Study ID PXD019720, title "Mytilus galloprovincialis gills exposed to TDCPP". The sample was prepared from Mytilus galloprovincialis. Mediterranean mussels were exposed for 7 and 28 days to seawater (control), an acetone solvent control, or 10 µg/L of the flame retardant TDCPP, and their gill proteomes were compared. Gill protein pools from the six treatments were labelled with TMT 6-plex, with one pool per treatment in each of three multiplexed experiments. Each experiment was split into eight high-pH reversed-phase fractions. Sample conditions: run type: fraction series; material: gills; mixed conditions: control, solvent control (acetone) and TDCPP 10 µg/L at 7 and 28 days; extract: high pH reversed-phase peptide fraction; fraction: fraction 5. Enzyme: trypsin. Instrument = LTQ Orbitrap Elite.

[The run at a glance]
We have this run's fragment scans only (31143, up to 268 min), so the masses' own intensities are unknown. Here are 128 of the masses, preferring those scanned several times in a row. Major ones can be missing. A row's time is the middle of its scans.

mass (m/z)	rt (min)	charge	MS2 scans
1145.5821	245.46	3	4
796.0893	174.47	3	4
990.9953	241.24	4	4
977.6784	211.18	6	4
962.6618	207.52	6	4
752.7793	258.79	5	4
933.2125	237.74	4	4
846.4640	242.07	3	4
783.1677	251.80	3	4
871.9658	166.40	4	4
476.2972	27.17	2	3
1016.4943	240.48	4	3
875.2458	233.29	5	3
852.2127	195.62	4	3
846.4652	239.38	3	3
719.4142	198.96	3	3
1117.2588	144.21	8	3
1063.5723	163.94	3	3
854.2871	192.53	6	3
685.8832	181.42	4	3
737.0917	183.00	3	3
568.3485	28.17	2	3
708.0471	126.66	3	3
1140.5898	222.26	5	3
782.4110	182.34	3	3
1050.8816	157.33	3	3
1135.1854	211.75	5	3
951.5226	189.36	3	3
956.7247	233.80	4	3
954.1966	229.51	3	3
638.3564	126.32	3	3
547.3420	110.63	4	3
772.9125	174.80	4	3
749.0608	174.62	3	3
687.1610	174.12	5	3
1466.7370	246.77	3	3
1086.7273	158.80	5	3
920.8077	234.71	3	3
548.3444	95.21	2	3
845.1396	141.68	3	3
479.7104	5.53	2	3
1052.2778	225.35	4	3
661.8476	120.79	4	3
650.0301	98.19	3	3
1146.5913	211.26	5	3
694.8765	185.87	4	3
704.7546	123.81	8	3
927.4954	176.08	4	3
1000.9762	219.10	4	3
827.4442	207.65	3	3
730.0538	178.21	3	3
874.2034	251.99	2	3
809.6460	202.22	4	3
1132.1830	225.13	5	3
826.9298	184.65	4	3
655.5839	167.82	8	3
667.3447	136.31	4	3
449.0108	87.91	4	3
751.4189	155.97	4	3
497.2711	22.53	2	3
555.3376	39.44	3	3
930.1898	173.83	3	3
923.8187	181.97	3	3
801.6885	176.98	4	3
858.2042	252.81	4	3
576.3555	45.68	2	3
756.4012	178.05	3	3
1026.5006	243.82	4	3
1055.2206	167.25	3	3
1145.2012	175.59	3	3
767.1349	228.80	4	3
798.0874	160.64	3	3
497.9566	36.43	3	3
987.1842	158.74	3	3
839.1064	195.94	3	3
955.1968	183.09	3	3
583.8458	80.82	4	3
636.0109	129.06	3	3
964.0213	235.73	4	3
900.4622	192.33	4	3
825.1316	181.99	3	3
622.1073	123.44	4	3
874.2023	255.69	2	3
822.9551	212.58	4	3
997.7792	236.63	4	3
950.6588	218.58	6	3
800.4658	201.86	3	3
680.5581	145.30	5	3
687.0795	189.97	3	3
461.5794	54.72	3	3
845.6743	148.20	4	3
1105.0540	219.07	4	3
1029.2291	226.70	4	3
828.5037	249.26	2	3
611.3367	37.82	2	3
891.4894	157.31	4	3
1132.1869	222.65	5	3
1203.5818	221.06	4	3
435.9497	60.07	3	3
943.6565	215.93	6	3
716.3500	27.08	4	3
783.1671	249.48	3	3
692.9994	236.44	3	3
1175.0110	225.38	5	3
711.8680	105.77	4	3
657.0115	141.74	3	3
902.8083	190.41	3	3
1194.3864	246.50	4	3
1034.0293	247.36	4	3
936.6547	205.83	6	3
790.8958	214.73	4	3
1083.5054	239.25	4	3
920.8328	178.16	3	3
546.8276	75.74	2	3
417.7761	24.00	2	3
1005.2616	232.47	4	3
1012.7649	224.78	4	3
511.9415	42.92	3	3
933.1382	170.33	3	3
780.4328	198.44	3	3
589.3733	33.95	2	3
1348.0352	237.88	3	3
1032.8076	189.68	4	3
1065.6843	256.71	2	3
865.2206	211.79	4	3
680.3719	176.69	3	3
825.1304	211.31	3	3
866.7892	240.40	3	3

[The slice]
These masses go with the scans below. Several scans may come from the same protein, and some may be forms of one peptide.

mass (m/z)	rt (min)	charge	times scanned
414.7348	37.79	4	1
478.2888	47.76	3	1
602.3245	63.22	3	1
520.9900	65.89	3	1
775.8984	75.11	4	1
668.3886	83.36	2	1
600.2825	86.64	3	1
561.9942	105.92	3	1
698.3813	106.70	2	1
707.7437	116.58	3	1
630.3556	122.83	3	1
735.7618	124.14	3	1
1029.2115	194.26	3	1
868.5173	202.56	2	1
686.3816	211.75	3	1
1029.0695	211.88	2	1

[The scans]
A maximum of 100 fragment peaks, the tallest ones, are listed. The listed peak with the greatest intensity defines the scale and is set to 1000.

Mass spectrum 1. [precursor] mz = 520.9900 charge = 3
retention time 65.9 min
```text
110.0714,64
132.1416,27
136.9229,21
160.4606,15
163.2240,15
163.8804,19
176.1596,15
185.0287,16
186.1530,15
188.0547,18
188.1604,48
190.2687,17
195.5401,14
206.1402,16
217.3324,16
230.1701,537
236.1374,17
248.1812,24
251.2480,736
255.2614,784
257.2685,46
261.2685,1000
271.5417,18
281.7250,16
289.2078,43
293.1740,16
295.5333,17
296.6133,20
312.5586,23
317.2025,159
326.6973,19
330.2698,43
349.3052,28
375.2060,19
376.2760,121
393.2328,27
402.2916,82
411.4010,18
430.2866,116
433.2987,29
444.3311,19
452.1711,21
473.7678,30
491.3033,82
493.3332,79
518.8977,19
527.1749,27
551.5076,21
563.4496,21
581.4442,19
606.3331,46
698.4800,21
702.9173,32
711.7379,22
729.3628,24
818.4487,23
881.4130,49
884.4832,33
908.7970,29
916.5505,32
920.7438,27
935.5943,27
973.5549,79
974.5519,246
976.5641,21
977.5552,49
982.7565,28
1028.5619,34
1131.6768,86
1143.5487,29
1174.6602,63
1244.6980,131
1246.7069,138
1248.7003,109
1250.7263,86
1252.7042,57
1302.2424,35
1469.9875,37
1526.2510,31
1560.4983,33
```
Fragment annotation:
- 230.17: whole tag
- 289.21: a1
- 317.20: b1
- 376.28: y1
- 402.29: a2
- 430.29: b2
- 491.30: y2
- 606.33: y3
- 1131.68: y6
Potential peptides:
1. (tmt)-SIPAK(tmt)DDK(tmt) [70%]
2. other [30%]
From: Lymphocyte cytosolic protein 2 (MGAL_10B042320, A0A8B6F2K2), if the peptide is right

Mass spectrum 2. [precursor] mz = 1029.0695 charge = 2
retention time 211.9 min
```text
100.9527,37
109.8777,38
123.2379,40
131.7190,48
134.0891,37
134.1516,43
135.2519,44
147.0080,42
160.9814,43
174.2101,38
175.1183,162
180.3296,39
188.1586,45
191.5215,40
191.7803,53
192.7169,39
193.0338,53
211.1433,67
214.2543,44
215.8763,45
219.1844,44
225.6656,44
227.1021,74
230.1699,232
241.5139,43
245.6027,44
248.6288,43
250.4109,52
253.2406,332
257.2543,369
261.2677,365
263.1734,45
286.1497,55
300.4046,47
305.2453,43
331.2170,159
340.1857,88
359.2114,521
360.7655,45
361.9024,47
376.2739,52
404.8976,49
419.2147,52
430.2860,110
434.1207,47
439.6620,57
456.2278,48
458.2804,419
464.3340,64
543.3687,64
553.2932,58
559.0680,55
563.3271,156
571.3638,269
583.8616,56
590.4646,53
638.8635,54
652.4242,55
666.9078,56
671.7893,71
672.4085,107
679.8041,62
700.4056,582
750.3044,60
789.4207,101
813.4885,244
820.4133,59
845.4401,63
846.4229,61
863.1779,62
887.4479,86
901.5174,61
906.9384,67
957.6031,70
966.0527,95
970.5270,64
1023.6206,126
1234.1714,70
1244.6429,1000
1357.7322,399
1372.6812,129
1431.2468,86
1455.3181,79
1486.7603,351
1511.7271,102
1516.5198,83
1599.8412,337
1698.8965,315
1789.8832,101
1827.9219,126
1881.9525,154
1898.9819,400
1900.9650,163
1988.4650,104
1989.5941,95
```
Fragment annotation:
- 175.12: y1
- 211.14: LP internal
- 227.10: PE internal
- 230.17: whole tag
- 286.15: y2-NH3
- 331.22: a1
- 340.19: ELP internal
- 359.21: b1
- 430.29: a2
- 456.23: PLMN internal
- 458.28: b2
- 543.37: a3
- 563.33: y4
- 571.36: b3
- 672.41: a4
- 700.41: b4
- 789.42: y6
- 813.49: b5
- 1023.62: b7
- 1244.64: y10
- 1357.73: y11
- 1486.76: y12
- 1599.84: y13
Potential peptides:
1. (tmt)-EVIELPLMNPELFQR [99%]
From: 26S proteasome regulatory subunit T4 (MGAL_10B060207, A0A8B6G690)

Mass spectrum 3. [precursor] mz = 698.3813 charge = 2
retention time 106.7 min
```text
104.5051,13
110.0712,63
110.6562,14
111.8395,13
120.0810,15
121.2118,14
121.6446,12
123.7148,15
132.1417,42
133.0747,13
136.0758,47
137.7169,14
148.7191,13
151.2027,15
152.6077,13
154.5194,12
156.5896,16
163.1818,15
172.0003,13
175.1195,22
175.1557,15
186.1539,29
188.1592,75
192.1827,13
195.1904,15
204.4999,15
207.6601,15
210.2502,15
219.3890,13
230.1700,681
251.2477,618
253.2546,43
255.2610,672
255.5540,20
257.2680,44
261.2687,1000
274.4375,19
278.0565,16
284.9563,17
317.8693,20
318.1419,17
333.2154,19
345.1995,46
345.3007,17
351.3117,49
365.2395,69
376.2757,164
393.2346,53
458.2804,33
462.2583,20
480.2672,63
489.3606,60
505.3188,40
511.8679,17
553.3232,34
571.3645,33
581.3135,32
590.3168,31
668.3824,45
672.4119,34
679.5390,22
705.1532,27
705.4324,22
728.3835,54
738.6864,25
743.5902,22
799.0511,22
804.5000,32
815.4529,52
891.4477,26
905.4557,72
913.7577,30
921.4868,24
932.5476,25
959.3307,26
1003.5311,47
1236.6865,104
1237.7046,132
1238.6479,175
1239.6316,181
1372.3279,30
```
Fragment annotation:
- 120.08: imm(F)
- 136.08: imm(Y)
- 230.17: whole tag
- 365.24: a1
- 376.28: y1
- 393.23: b1
- 462.26: b2-H2O
- 480.27: b2
- 505.32: y2
- 553.32: a3
- 581.31: b3
- 668.38: y3
- 728.38: b4
- 815.45: y4
- 891.45: b5
- 1003.53: y6
Potential peptides:
1. (tmt)-YSTFYEK(tmt) [90%]
From: Transmembrane protein 53 (MGAL_10B044550, A0A8B6BQS6)

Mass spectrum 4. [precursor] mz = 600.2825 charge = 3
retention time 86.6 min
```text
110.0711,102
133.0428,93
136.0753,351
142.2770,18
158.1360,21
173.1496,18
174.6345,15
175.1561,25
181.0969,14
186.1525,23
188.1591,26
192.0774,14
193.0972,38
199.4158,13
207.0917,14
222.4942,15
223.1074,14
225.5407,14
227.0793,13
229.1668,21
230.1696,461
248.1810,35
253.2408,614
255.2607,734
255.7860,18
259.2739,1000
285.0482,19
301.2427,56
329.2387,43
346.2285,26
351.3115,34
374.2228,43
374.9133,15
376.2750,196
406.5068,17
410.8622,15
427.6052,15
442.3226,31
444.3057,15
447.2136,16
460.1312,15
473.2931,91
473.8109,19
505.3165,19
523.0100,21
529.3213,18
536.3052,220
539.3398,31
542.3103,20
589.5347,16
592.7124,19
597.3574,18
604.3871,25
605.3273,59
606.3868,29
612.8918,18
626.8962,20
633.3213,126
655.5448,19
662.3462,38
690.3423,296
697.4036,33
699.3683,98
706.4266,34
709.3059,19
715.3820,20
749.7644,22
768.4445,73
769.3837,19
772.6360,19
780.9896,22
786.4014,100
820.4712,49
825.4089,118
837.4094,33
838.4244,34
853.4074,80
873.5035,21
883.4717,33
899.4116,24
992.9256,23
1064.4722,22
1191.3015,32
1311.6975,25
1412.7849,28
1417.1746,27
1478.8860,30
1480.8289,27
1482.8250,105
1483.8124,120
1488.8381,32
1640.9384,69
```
Fragment annotation:
- 133.04: imm(C(cam))
- 136.08: imm(Y)
- 230.17: whole tag
- 346.23: a2
- 374.22: b2
- 376.28: y1
- 473.29: b3
- 536.31: y2
- 605.33: a4
- 633.32: b4
- 662.35: a5
- 690.34: b5
- 699.37: y3
- 786.40: y4
- 825.41: a6
- 853.41: b6
Potential peptides:
1. (tmt)-GSVC(cam)GYC(cam)SYC(cam)K(tmt) [99%]
From: Sarcoplasmic reticulum histidine-rich calcium-binding protein (MGAL_10B062882, A0A8B6BNY1)

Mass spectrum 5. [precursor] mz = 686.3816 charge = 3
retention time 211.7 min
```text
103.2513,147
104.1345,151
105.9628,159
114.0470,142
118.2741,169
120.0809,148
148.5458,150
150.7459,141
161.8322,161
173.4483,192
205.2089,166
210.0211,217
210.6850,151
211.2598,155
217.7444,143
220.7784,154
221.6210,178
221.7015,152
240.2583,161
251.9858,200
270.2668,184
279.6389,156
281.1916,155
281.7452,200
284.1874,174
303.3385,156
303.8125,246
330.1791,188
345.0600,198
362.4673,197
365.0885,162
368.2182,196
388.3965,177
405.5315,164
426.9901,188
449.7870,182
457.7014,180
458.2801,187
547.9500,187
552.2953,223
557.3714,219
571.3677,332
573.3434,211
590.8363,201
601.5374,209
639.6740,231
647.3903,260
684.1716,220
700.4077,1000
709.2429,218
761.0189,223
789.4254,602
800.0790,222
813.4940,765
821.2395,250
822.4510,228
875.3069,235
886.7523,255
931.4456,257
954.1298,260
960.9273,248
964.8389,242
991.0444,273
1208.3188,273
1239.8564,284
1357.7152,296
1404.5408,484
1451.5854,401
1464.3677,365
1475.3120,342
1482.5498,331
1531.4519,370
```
The same neutral mass as scan 2, in a different charge state and at about the same time. Shared peaks include that scan's b2, b3, b4, b5, y6 and y11.
Fragment annotation:
- 120.08: imm(F)
- 458.28: b2
- 571.37: b3
- 700.41: b4
- 789.43: y6
- 813.49: b5
- 1357.72: y11
Potential peptides:
1. (tmt)-EVIELPLMNPELFQR [90%]
From: 26S proteasome regulatory subunit T4 (MGAL_10B060207, A0A8B6G690)

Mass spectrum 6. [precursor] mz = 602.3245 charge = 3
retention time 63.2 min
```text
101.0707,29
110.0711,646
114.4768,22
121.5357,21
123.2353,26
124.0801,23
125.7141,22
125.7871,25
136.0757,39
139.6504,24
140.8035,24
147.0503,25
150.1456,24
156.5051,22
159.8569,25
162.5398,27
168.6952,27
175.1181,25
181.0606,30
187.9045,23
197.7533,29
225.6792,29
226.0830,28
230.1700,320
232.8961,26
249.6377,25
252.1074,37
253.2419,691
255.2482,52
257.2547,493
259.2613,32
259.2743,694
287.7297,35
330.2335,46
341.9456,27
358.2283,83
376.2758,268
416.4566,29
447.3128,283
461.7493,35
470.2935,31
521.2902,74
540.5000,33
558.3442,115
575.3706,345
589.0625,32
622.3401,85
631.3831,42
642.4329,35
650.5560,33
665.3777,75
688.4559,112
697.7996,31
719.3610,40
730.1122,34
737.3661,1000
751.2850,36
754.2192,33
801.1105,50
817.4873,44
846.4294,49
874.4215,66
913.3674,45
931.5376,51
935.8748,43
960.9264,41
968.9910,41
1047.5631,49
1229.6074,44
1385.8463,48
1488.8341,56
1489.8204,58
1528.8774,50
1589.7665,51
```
Fragment annotation:
- 101.07: imm(Q)
- 110.07: imm(H)
- 136.08: imm(Y)
- 230.17: whole tag
- 252.11: HN internal
- 330.23: a1
- 358.23: b1
- 376.28: y1
- 447.31: y2
- 521.29: b2
- 558.34: y3-NH3
- 575.37: y3
- 622.34: b3
- 688.46: y4
- 719.36: b4-H2O
- 737.37: b4
- 817.49: y5
- 846.43: a5
- 874.42: b5
- 931.54: y6
Potential peptides:
1. (tmt)-QYTDHNELQAK(tmt) [99%]
From: Lymphocyte cytosolic protein 2 (MGAL_10B042320, A0A8B6F2K2)

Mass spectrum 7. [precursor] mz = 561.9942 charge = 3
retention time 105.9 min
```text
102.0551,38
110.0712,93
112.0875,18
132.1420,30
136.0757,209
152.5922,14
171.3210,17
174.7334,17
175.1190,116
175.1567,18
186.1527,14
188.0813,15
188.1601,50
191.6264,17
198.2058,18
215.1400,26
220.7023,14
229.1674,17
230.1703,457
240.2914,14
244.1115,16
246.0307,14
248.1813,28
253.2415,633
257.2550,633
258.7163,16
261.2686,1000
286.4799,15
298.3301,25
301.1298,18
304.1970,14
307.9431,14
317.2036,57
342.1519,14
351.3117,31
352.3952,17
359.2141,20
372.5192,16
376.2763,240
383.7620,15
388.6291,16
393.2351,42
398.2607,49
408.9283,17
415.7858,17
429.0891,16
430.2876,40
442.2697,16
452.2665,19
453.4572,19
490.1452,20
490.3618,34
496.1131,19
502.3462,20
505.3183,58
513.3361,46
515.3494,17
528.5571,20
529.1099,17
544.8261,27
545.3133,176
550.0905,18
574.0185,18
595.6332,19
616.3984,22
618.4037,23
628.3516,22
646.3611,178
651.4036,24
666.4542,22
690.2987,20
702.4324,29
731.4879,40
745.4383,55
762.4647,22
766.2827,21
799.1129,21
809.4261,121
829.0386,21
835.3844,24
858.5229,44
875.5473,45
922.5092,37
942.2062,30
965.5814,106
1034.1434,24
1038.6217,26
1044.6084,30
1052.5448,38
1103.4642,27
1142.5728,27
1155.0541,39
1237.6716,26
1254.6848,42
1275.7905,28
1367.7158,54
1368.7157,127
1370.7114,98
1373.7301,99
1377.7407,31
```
Fragment annotation:
- 102.06: imm(E)
- 112.09: imm(R-NH3)
- 136.08: imm(Y)
- 175.12: y1
- 230.17: whole tag
- 317.20: b1
- 430.29: b2
- 515.35: y2-NH3
- 545.31: b3
- 616.40: y3-NH3
- 628.35: b4-H2O
- 646.36: b4
- 745.44: y4-NH3
- 762.46: y4
- 809.43: b5
- 858.52: y5-NH3
- 875.55: y5
- 922.51: b6
- 1038.62: y6
- 1237.67: y8-NH3
- 1254.68: y8
Potential peptides:
1. (tmt)-SLDTYLETK(tmt)R [99%]
From: Dynein heavy chain, axonemal (MGAL_10B063052, A0A8B6HBF9)

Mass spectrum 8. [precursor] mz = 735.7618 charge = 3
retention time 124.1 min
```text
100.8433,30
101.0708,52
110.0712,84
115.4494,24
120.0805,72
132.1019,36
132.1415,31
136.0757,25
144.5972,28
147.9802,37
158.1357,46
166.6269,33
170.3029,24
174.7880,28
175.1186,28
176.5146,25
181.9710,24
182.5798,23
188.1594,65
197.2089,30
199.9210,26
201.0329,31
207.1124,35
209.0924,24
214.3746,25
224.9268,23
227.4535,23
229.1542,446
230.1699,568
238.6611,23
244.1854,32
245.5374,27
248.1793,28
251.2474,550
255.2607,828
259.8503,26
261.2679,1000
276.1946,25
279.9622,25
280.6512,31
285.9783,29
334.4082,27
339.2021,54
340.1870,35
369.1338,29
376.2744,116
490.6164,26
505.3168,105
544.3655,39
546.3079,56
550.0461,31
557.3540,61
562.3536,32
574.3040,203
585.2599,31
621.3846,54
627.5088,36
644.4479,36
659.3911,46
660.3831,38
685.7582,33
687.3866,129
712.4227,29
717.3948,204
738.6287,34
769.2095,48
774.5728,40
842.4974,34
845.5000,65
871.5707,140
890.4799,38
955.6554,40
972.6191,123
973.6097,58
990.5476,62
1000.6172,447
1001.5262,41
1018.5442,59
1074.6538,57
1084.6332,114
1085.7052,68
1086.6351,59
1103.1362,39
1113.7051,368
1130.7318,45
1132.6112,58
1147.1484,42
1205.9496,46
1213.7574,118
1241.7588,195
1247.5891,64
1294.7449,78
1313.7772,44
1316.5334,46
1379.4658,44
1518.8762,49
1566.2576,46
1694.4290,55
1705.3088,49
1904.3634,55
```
Fragment annotation:
- 101.07: imm(Q)
- 120.08: imm(F)
- 230.17: whole tag
- 376.27: y1
- 505.32: y2
- 546.31: a3
- 574.30: b3
- 659.39: y7-NH3^2+
- 687.39: b4
- 717.39: y4
- 990.55: a7
- 1018.54: b7
- 1074.65: y5
- 1103.14: p^2+
- 1518.88: y9
Potential peptides:
1. (tmt)-SQELPSFIK(tmt)PDEK(tmt) [65%]
2. other [35%]
From: Cilia-and flagella-associated protein 74 (MGAL_10B037489, A0A8B6BYE8), if the peptide is right

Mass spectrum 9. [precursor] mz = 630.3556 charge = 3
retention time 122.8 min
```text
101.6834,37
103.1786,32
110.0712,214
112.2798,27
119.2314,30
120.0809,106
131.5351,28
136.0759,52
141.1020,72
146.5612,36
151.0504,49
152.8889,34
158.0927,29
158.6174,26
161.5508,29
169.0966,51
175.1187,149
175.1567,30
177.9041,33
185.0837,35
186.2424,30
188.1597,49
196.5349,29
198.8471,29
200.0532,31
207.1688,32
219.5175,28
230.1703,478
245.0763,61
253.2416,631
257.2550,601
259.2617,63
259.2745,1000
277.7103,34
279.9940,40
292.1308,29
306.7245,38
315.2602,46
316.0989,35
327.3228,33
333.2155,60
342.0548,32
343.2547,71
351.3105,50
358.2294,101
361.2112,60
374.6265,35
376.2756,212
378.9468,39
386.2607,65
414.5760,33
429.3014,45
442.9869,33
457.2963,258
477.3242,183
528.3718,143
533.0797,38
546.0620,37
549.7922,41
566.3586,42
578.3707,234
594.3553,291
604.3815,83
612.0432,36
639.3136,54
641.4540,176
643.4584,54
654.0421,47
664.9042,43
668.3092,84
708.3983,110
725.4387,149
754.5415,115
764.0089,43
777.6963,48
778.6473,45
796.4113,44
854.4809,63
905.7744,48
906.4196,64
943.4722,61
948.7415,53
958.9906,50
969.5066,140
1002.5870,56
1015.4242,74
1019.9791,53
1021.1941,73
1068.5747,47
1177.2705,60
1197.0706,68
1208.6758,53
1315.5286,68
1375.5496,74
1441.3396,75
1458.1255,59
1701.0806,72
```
Fragment annotation:
- 110.07: imm(H)
- 120.08: imm(F)
- 230.17: whole tag
- 358.23: b1
- 376.28: y1
- 429.30: a2
- 457.30: b2
- 477.32: y2
- 566.36: a3
- 578.37: y3
- 594.36: b3
- 708.40: b4
- 725.44: y4
- 854.48: y5
- 969.51: y6
- 1068.57: y7
Potential peptides:
1. (tmt)-QVHNLVDEFTTK(tmt) [99%]
From: Dynein heavy chain, axonemal (MGAL_10B063052, A0A8B6HBF9)

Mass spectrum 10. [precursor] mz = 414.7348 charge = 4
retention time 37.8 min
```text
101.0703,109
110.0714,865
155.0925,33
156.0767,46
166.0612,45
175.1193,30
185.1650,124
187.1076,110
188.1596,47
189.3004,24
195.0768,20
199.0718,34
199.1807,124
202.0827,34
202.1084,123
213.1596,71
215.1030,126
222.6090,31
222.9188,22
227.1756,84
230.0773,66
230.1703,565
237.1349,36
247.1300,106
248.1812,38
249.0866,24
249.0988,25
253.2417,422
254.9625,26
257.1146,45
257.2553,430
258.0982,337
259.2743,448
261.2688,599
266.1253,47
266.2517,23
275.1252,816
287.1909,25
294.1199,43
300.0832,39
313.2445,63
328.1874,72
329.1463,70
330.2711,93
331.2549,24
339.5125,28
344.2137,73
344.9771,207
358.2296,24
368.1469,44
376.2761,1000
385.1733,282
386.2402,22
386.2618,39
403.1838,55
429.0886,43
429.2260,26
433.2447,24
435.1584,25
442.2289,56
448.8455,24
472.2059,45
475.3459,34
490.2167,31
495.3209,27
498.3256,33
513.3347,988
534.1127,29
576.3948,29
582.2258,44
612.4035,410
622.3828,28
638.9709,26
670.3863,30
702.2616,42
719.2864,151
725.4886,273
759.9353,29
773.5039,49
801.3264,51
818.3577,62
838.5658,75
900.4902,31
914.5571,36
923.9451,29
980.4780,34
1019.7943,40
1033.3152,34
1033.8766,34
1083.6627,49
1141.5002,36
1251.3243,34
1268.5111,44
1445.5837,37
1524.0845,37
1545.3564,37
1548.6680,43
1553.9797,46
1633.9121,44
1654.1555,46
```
Fragment annotation:
- 101.07: imm(Q)
- 110.07: imm(H)
- 185.17: VI-CO internal
- 187.11: DV-CO internal
- 199.18: IL-CO internal
- 202.08: SN internal
- 213.16: VI internal
- 215.10: DV internal
- 227.18: IL internal
- 230.08: ND internal
- 230.17: whole tag
- 237.13: VH internal
- 247.13: a2
- 257.11: b2-H2O
- 266.13: HQ internal
- 275.13: b2
- 294.12: b5-NH3^2+
- 328.19: DVI internal
- 329.15: NDV internal
- 376.28: y1
- 385.17: b3-H2O
- 403.18: b3
- 442.23: NDVI internal
- 472.21: b4-H2O
- 490.22: b4
- 495.32: y2-H2O
- 513.33: y2
- 612.40: y3
- 702.26: b6-NH3
- 719.29: b6
- 725.49: y4
- 759.94: y11^2+
- 801.33: b7-NH3
- 818.36: b7
- 838.57: y5
Potential peptides:
1. HHQSNDVILVHK(tmt) [99%]
From: Lymphocyte cytosolic protein 2 (MGAL_10B042320, A0A8B6F2K2)

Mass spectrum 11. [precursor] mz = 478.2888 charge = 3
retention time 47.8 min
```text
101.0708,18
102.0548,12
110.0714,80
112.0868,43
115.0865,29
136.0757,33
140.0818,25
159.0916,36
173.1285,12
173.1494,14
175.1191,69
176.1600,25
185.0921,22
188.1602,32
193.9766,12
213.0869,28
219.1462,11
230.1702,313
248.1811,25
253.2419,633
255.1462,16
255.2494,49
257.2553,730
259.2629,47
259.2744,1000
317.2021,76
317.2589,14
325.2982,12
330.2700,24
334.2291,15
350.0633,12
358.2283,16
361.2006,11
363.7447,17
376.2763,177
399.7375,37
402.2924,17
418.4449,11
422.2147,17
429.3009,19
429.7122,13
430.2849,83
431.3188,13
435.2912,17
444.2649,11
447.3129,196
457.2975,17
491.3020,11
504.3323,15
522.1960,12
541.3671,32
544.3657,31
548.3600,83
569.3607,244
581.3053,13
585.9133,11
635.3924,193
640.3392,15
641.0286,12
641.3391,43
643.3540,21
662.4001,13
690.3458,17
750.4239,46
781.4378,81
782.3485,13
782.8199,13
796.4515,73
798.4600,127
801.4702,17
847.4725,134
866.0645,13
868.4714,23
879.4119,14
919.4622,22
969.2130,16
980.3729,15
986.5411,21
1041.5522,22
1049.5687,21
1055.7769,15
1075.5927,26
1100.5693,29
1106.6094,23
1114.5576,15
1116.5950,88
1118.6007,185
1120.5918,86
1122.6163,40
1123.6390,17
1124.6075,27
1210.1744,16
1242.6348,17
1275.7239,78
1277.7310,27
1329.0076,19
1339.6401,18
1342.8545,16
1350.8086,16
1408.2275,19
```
Fragment annotation:
- 112.09: imm(R-NH3)
- 230.17: whole tag
- 317.20: b1
- 376.28: y1
- 399.74: b5^2+
- 402.29: a2
- 429.30: y2-H2O
- 430.28: b2
- 447.31: y2
- 548.36: y3
- 569.36: b3-NH3
- 635.39: y4
- 750.42: y5
- 781.44: b5-NH3
- 798.46: b5
- 847.47: y6
- 868.47: b6-NH3
- 986.54: b7
Potential peptides:
1. (tmt)-SIRPDSTAK(tmt) [99%]
From: Heat shock 70 kDa protein 12B (MGAL_10B074474, A0A8B6GHH8)

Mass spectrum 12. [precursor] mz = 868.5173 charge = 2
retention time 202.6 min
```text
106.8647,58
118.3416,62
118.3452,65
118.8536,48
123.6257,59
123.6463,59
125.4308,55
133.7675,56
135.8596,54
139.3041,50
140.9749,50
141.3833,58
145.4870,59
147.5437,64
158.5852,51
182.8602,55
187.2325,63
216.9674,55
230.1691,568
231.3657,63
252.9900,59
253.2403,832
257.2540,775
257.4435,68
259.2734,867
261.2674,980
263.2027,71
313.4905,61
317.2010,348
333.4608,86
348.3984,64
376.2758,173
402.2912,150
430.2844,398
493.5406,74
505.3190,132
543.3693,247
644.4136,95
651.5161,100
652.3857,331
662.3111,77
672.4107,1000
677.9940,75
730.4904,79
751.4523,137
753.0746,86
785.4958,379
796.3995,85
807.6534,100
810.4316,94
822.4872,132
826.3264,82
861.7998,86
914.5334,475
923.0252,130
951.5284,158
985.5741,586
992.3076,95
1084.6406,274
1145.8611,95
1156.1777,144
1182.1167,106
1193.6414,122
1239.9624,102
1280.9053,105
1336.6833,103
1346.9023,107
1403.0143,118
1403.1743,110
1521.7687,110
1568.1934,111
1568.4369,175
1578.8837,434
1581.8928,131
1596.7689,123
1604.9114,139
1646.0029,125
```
Fragment annotation:
- 230.17: whole tag
- 317.20: b1
- 376.28: y1
- 402.29: a2
- 430.28: b2
- 505.32: y2
- 543.37: b3
- 644.41: a4
- 652.39: y3
- 672.41: b4
- 751.45: y4
- 785.50: b5
- 822.49: y5
- 914.53: b6
- 951.53: y6
- 985.57: b7
- 1084.64: b8
- 1193.64: y8
Potential peptides:
1. (tmt)-SLLEIEAVFEK(tmt) [99%]
From: Dynein heavy chain, axonemal (MGAL_10B063052, A0A8B6HBF9)

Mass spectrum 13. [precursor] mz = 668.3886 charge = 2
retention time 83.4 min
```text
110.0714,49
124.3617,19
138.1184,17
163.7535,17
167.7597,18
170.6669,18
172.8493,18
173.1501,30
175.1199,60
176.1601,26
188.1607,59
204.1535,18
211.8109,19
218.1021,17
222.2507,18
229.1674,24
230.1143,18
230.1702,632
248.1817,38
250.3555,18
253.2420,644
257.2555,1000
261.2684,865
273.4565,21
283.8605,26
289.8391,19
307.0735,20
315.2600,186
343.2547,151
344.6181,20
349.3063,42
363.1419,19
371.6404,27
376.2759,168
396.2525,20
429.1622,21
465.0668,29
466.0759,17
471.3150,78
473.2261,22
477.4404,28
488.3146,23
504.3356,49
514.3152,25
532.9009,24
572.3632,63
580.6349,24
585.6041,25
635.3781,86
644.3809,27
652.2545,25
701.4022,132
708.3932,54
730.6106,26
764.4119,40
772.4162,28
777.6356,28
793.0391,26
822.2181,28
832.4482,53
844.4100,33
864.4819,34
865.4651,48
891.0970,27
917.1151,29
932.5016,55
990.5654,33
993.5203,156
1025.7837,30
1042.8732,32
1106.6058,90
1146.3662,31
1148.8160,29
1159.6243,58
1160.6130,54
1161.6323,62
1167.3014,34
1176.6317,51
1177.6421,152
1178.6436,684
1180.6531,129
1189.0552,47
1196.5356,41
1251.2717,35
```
Fragment annotation:
- 230.17: whole tag
- 315.26: a1
- 343.25: b1
- 376.28: y1
- 471.32: b2
- 504.34: y2
- 572.36: b3
- 635.38: y3
- 701.40: b4
- 764.41: y4
- 832.45: b5
- 865.47: y5
- 993.52: y6
Potential peptides:
1. (tmt)-IQTEMQK(tmt) [99%]
From: Dynein heavy chain, axonemal (MGAL_10B063052, A0A8B6HBF9)

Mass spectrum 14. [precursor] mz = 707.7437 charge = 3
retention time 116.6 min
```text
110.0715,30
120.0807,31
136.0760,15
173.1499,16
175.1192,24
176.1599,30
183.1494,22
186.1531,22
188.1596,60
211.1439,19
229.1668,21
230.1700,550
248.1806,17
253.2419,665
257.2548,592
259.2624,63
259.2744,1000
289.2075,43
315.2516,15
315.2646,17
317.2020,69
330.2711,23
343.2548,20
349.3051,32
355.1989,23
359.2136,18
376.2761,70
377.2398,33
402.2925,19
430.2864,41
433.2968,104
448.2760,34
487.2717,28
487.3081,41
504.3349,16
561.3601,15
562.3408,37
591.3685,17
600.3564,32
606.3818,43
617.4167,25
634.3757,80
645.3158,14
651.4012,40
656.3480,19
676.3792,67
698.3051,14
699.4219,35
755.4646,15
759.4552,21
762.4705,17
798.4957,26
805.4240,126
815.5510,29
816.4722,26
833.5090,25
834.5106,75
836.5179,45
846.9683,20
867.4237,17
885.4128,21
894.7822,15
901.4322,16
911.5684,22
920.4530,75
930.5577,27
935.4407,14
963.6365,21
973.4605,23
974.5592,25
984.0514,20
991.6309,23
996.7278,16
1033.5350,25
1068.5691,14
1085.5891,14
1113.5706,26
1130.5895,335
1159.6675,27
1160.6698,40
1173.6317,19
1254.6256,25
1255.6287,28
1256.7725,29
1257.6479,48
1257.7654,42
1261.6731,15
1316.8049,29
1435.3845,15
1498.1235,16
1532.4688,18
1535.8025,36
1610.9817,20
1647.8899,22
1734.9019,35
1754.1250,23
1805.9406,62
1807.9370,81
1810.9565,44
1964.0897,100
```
Fragment annotation:
- 120.08: imm(F)
- 230.17: whole tag
- 289.21: a1
- 317.20: b1
- 376.28: y1
- 402.29: a2
- 430.29: b2
- 433.30: y2
- 487.31: b3
- 562.34: y3
- 606.38: a4
- 634.38: b4
- 676.38: y4
- 805.42: y5
- 920.45: y6
- 963.64: a5
- 991.63: b5
- 1033.54: y7
- 1113.57: y8-NH3
- 1130.59: y8
- 1316.80: b8
Potential peptides:
1. (tmt)-SLGFK(tmt)PLDENEGK(tmt) [99%]
From: Caspase 7 (MGAL_10B031483, A0A8B6CH59)

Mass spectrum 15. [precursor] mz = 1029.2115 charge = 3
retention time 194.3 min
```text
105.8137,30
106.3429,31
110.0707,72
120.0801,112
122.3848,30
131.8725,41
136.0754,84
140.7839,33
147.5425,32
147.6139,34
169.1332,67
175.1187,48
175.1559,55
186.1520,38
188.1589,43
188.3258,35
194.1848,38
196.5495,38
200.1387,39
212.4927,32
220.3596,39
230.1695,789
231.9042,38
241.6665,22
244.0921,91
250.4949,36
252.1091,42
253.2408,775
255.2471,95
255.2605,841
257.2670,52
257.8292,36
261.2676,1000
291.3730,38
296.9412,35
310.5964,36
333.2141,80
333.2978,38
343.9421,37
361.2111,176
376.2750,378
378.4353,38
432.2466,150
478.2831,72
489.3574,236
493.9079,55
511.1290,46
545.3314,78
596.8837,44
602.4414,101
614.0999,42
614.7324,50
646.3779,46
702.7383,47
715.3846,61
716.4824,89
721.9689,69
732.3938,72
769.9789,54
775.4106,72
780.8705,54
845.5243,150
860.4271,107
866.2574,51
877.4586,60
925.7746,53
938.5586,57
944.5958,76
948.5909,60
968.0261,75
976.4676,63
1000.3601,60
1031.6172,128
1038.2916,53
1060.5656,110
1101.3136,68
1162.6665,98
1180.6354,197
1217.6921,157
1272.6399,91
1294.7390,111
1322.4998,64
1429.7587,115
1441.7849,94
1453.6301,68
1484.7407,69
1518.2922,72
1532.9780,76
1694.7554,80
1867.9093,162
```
Fragment annotation:
- 120.08: imm(F)
- 230.17: whole tag
- 333.21: a1
- 361.21: b1
- 376.28: y1
- 432.25: b2
- 489.36: y2
- 545.33: b3
- 602.44: y3
- 715.38: b9^2+
- 716.48: y4
- 845.52: y5
- 860.43: b6
- 944.60: y6
- 1031.62: y7
- 1162.67: y8
- 1217.69: b7
- 1429.76: b9
Potential peptides:
1. (tmt)-MAIGEEK(tmt)PDEMSFMSVENLIK(tmt) [99%]
From: Lymphocyte cytosolic protein 2 (MGAL_10B042320, A0A8B6F2K2)

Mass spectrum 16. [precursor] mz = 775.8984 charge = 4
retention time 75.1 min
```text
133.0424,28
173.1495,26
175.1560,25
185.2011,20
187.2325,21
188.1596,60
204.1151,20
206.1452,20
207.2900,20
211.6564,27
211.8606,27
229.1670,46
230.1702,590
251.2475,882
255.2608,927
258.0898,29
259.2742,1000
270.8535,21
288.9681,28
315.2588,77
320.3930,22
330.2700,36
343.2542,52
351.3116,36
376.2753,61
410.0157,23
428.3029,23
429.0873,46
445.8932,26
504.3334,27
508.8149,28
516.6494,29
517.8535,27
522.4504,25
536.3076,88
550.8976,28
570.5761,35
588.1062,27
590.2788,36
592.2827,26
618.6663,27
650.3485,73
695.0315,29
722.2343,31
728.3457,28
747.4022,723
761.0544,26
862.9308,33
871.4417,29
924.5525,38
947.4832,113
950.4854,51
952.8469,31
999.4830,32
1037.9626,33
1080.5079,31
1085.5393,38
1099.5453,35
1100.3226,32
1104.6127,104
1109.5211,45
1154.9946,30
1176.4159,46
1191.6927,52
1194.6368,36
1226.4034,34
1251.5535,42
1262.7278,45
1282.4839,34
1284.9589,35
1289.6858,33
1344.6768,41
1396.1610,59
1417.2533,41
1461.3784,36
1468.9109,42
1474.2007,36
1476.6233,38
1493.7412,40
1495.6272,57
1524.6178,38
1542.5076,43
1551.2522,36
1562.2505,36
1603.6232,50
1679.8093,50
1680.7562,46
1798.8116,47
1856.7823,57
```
Fragment annotation:
- 133.04: imm(C(cam))
- 230.17: whole tag
- 315.26: a1
- 343.25: b1
- 376.28: y1
- 536.31: y2
- 650.35: y3
- 747.40: y4
- 1104.61: b5
- 1191.69: y6
- 1262.73: y7
- 1344.68: b7-NH3
Potential peptides:
1. (tmt)-LC(cam)EK(tmt)DC(cam)PC(cam)ETSASK(tmt)PNC(cam)K(tmt) [90%]
From: Sarcoplasmic reticulum histidine-rich calcium-binding protein (MGAL_10B062882, A0A8B6BNY1)

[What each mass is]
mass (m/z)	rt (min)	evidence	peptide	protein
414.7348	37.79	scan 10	HHQSNDVILVHK(tmt)	Lymphocyte cytosolic protein 2 (A0A8B6F2K2)
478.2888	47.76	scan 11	(tmt)-SIRPDSTAK(tmt)	Heat shock 70 kDa protein 12B (A0A8B6GHH8)
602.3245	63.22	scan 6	(tmt)-QYTDHNELQAK(tmt)	Lymphocyte cytosolic protein 2 (A0A8B6F2K2)
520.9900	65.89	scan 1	(tmt)-SIPAK(tmt)DDK(tmt) (uncertain)	Lymphocyte cytosolic protein 2 (A0A8B6F2K2), if the peptide is right
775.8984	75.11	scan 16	(tmt)-LC(cam)EK(tmt)DC(cam)PC(cam)ETSASK(tmt)PNC(cam)K(tmt)	Sarcoplasmic reticulum histidine-rich calcium-binding protein (A0A8B6BNY1)
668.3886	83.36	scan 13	(tmt)-IQTEMQK(tmt)	Dynein heavy chain, axonemal (A0A8B6HBF9)
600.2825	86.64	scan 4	(tmt)-GSVC(cam)GYC(cam)SYC(cam)K(tmt)	Sarcoplasmic reticulum histidine-rich calcium-binding protein (A0A8B6BNY1)
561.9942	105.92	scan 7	(tmt)-SLDTYLETK(tmt)R	Dynein heavy chain, axonemal (A0A8B6HBF9)
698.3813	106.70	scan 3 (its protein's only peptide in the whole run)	(tmt)-YSTFYEK(tmt)	Transmembrane protein 53 (A0A8B6BQS6) (rests on one peptide)
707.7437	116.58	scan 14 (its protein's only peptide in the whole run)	(tmt)-SLGFK(tmt)PLDENEGK(tmt)	Caspase 7 (A0A8B6CH59) (rests on one peptide)
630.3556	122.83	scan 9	(tmt)-QVHNLVDEFTTK(tmt)	Dynein heavy chain, axonemal (A0A8B6HBF9)
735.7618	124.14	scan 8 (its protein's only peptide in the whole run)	(tmt)-SQELPSFIK(tmt)PDEK(tmt) (uncertain)	Cilia-and flagella-associated protein 74 (A0A8B6BYE8), if the peptide is right (rests on one peptide)
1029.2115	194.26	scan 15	(tmt)-MAIGEEK(tmt)PDEMSFMSVENLIK(tmt)	Lymphocyte cytosolic protein 2 (A0A8B6F2K2)
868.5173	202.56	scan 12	(tmt)-SLLEIEAVFEK(tmt)	Dynein heavy chain, axonemal (A0A8B6HBF9)
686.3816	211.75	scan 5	(tmt)-EVIELPLMNPELFQR	26S proteasome regulatory subunit T4 (A0A8B6G690)
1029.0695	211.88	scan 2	(tmt)-EVIELPLMNPELFQR	26S proteasome regulatory subunit T4 (A0A8B6G690)

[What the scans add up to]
- Scans 4 and 16: 2 peptides of Sarcoplasmic reticulum histidine-rich calcium-binding protein (MGAL_10B062882, A0A8B6BNY1). These scans cover residues 40-50 and 54-71 of its 160 residues.
- Scans 6, 10 and 15: 3 peptides of Lymphocyte cytosolic protein 2 (MGAL_10B042320, A0A8B6F2K2). These scans cover residues 331-341 and 538-570 of its 585 residues. Scan 1 may belong here too.
- Scans 7, 9, 12 and 13: 4 peptides of Dynein heavy chain, axonemal (MGAL_10B063052, A0A8B6HBF9). These scans cover residues 530-540, 1260-1271, 1420-1426 and 1620-1629 of its 2006 residues.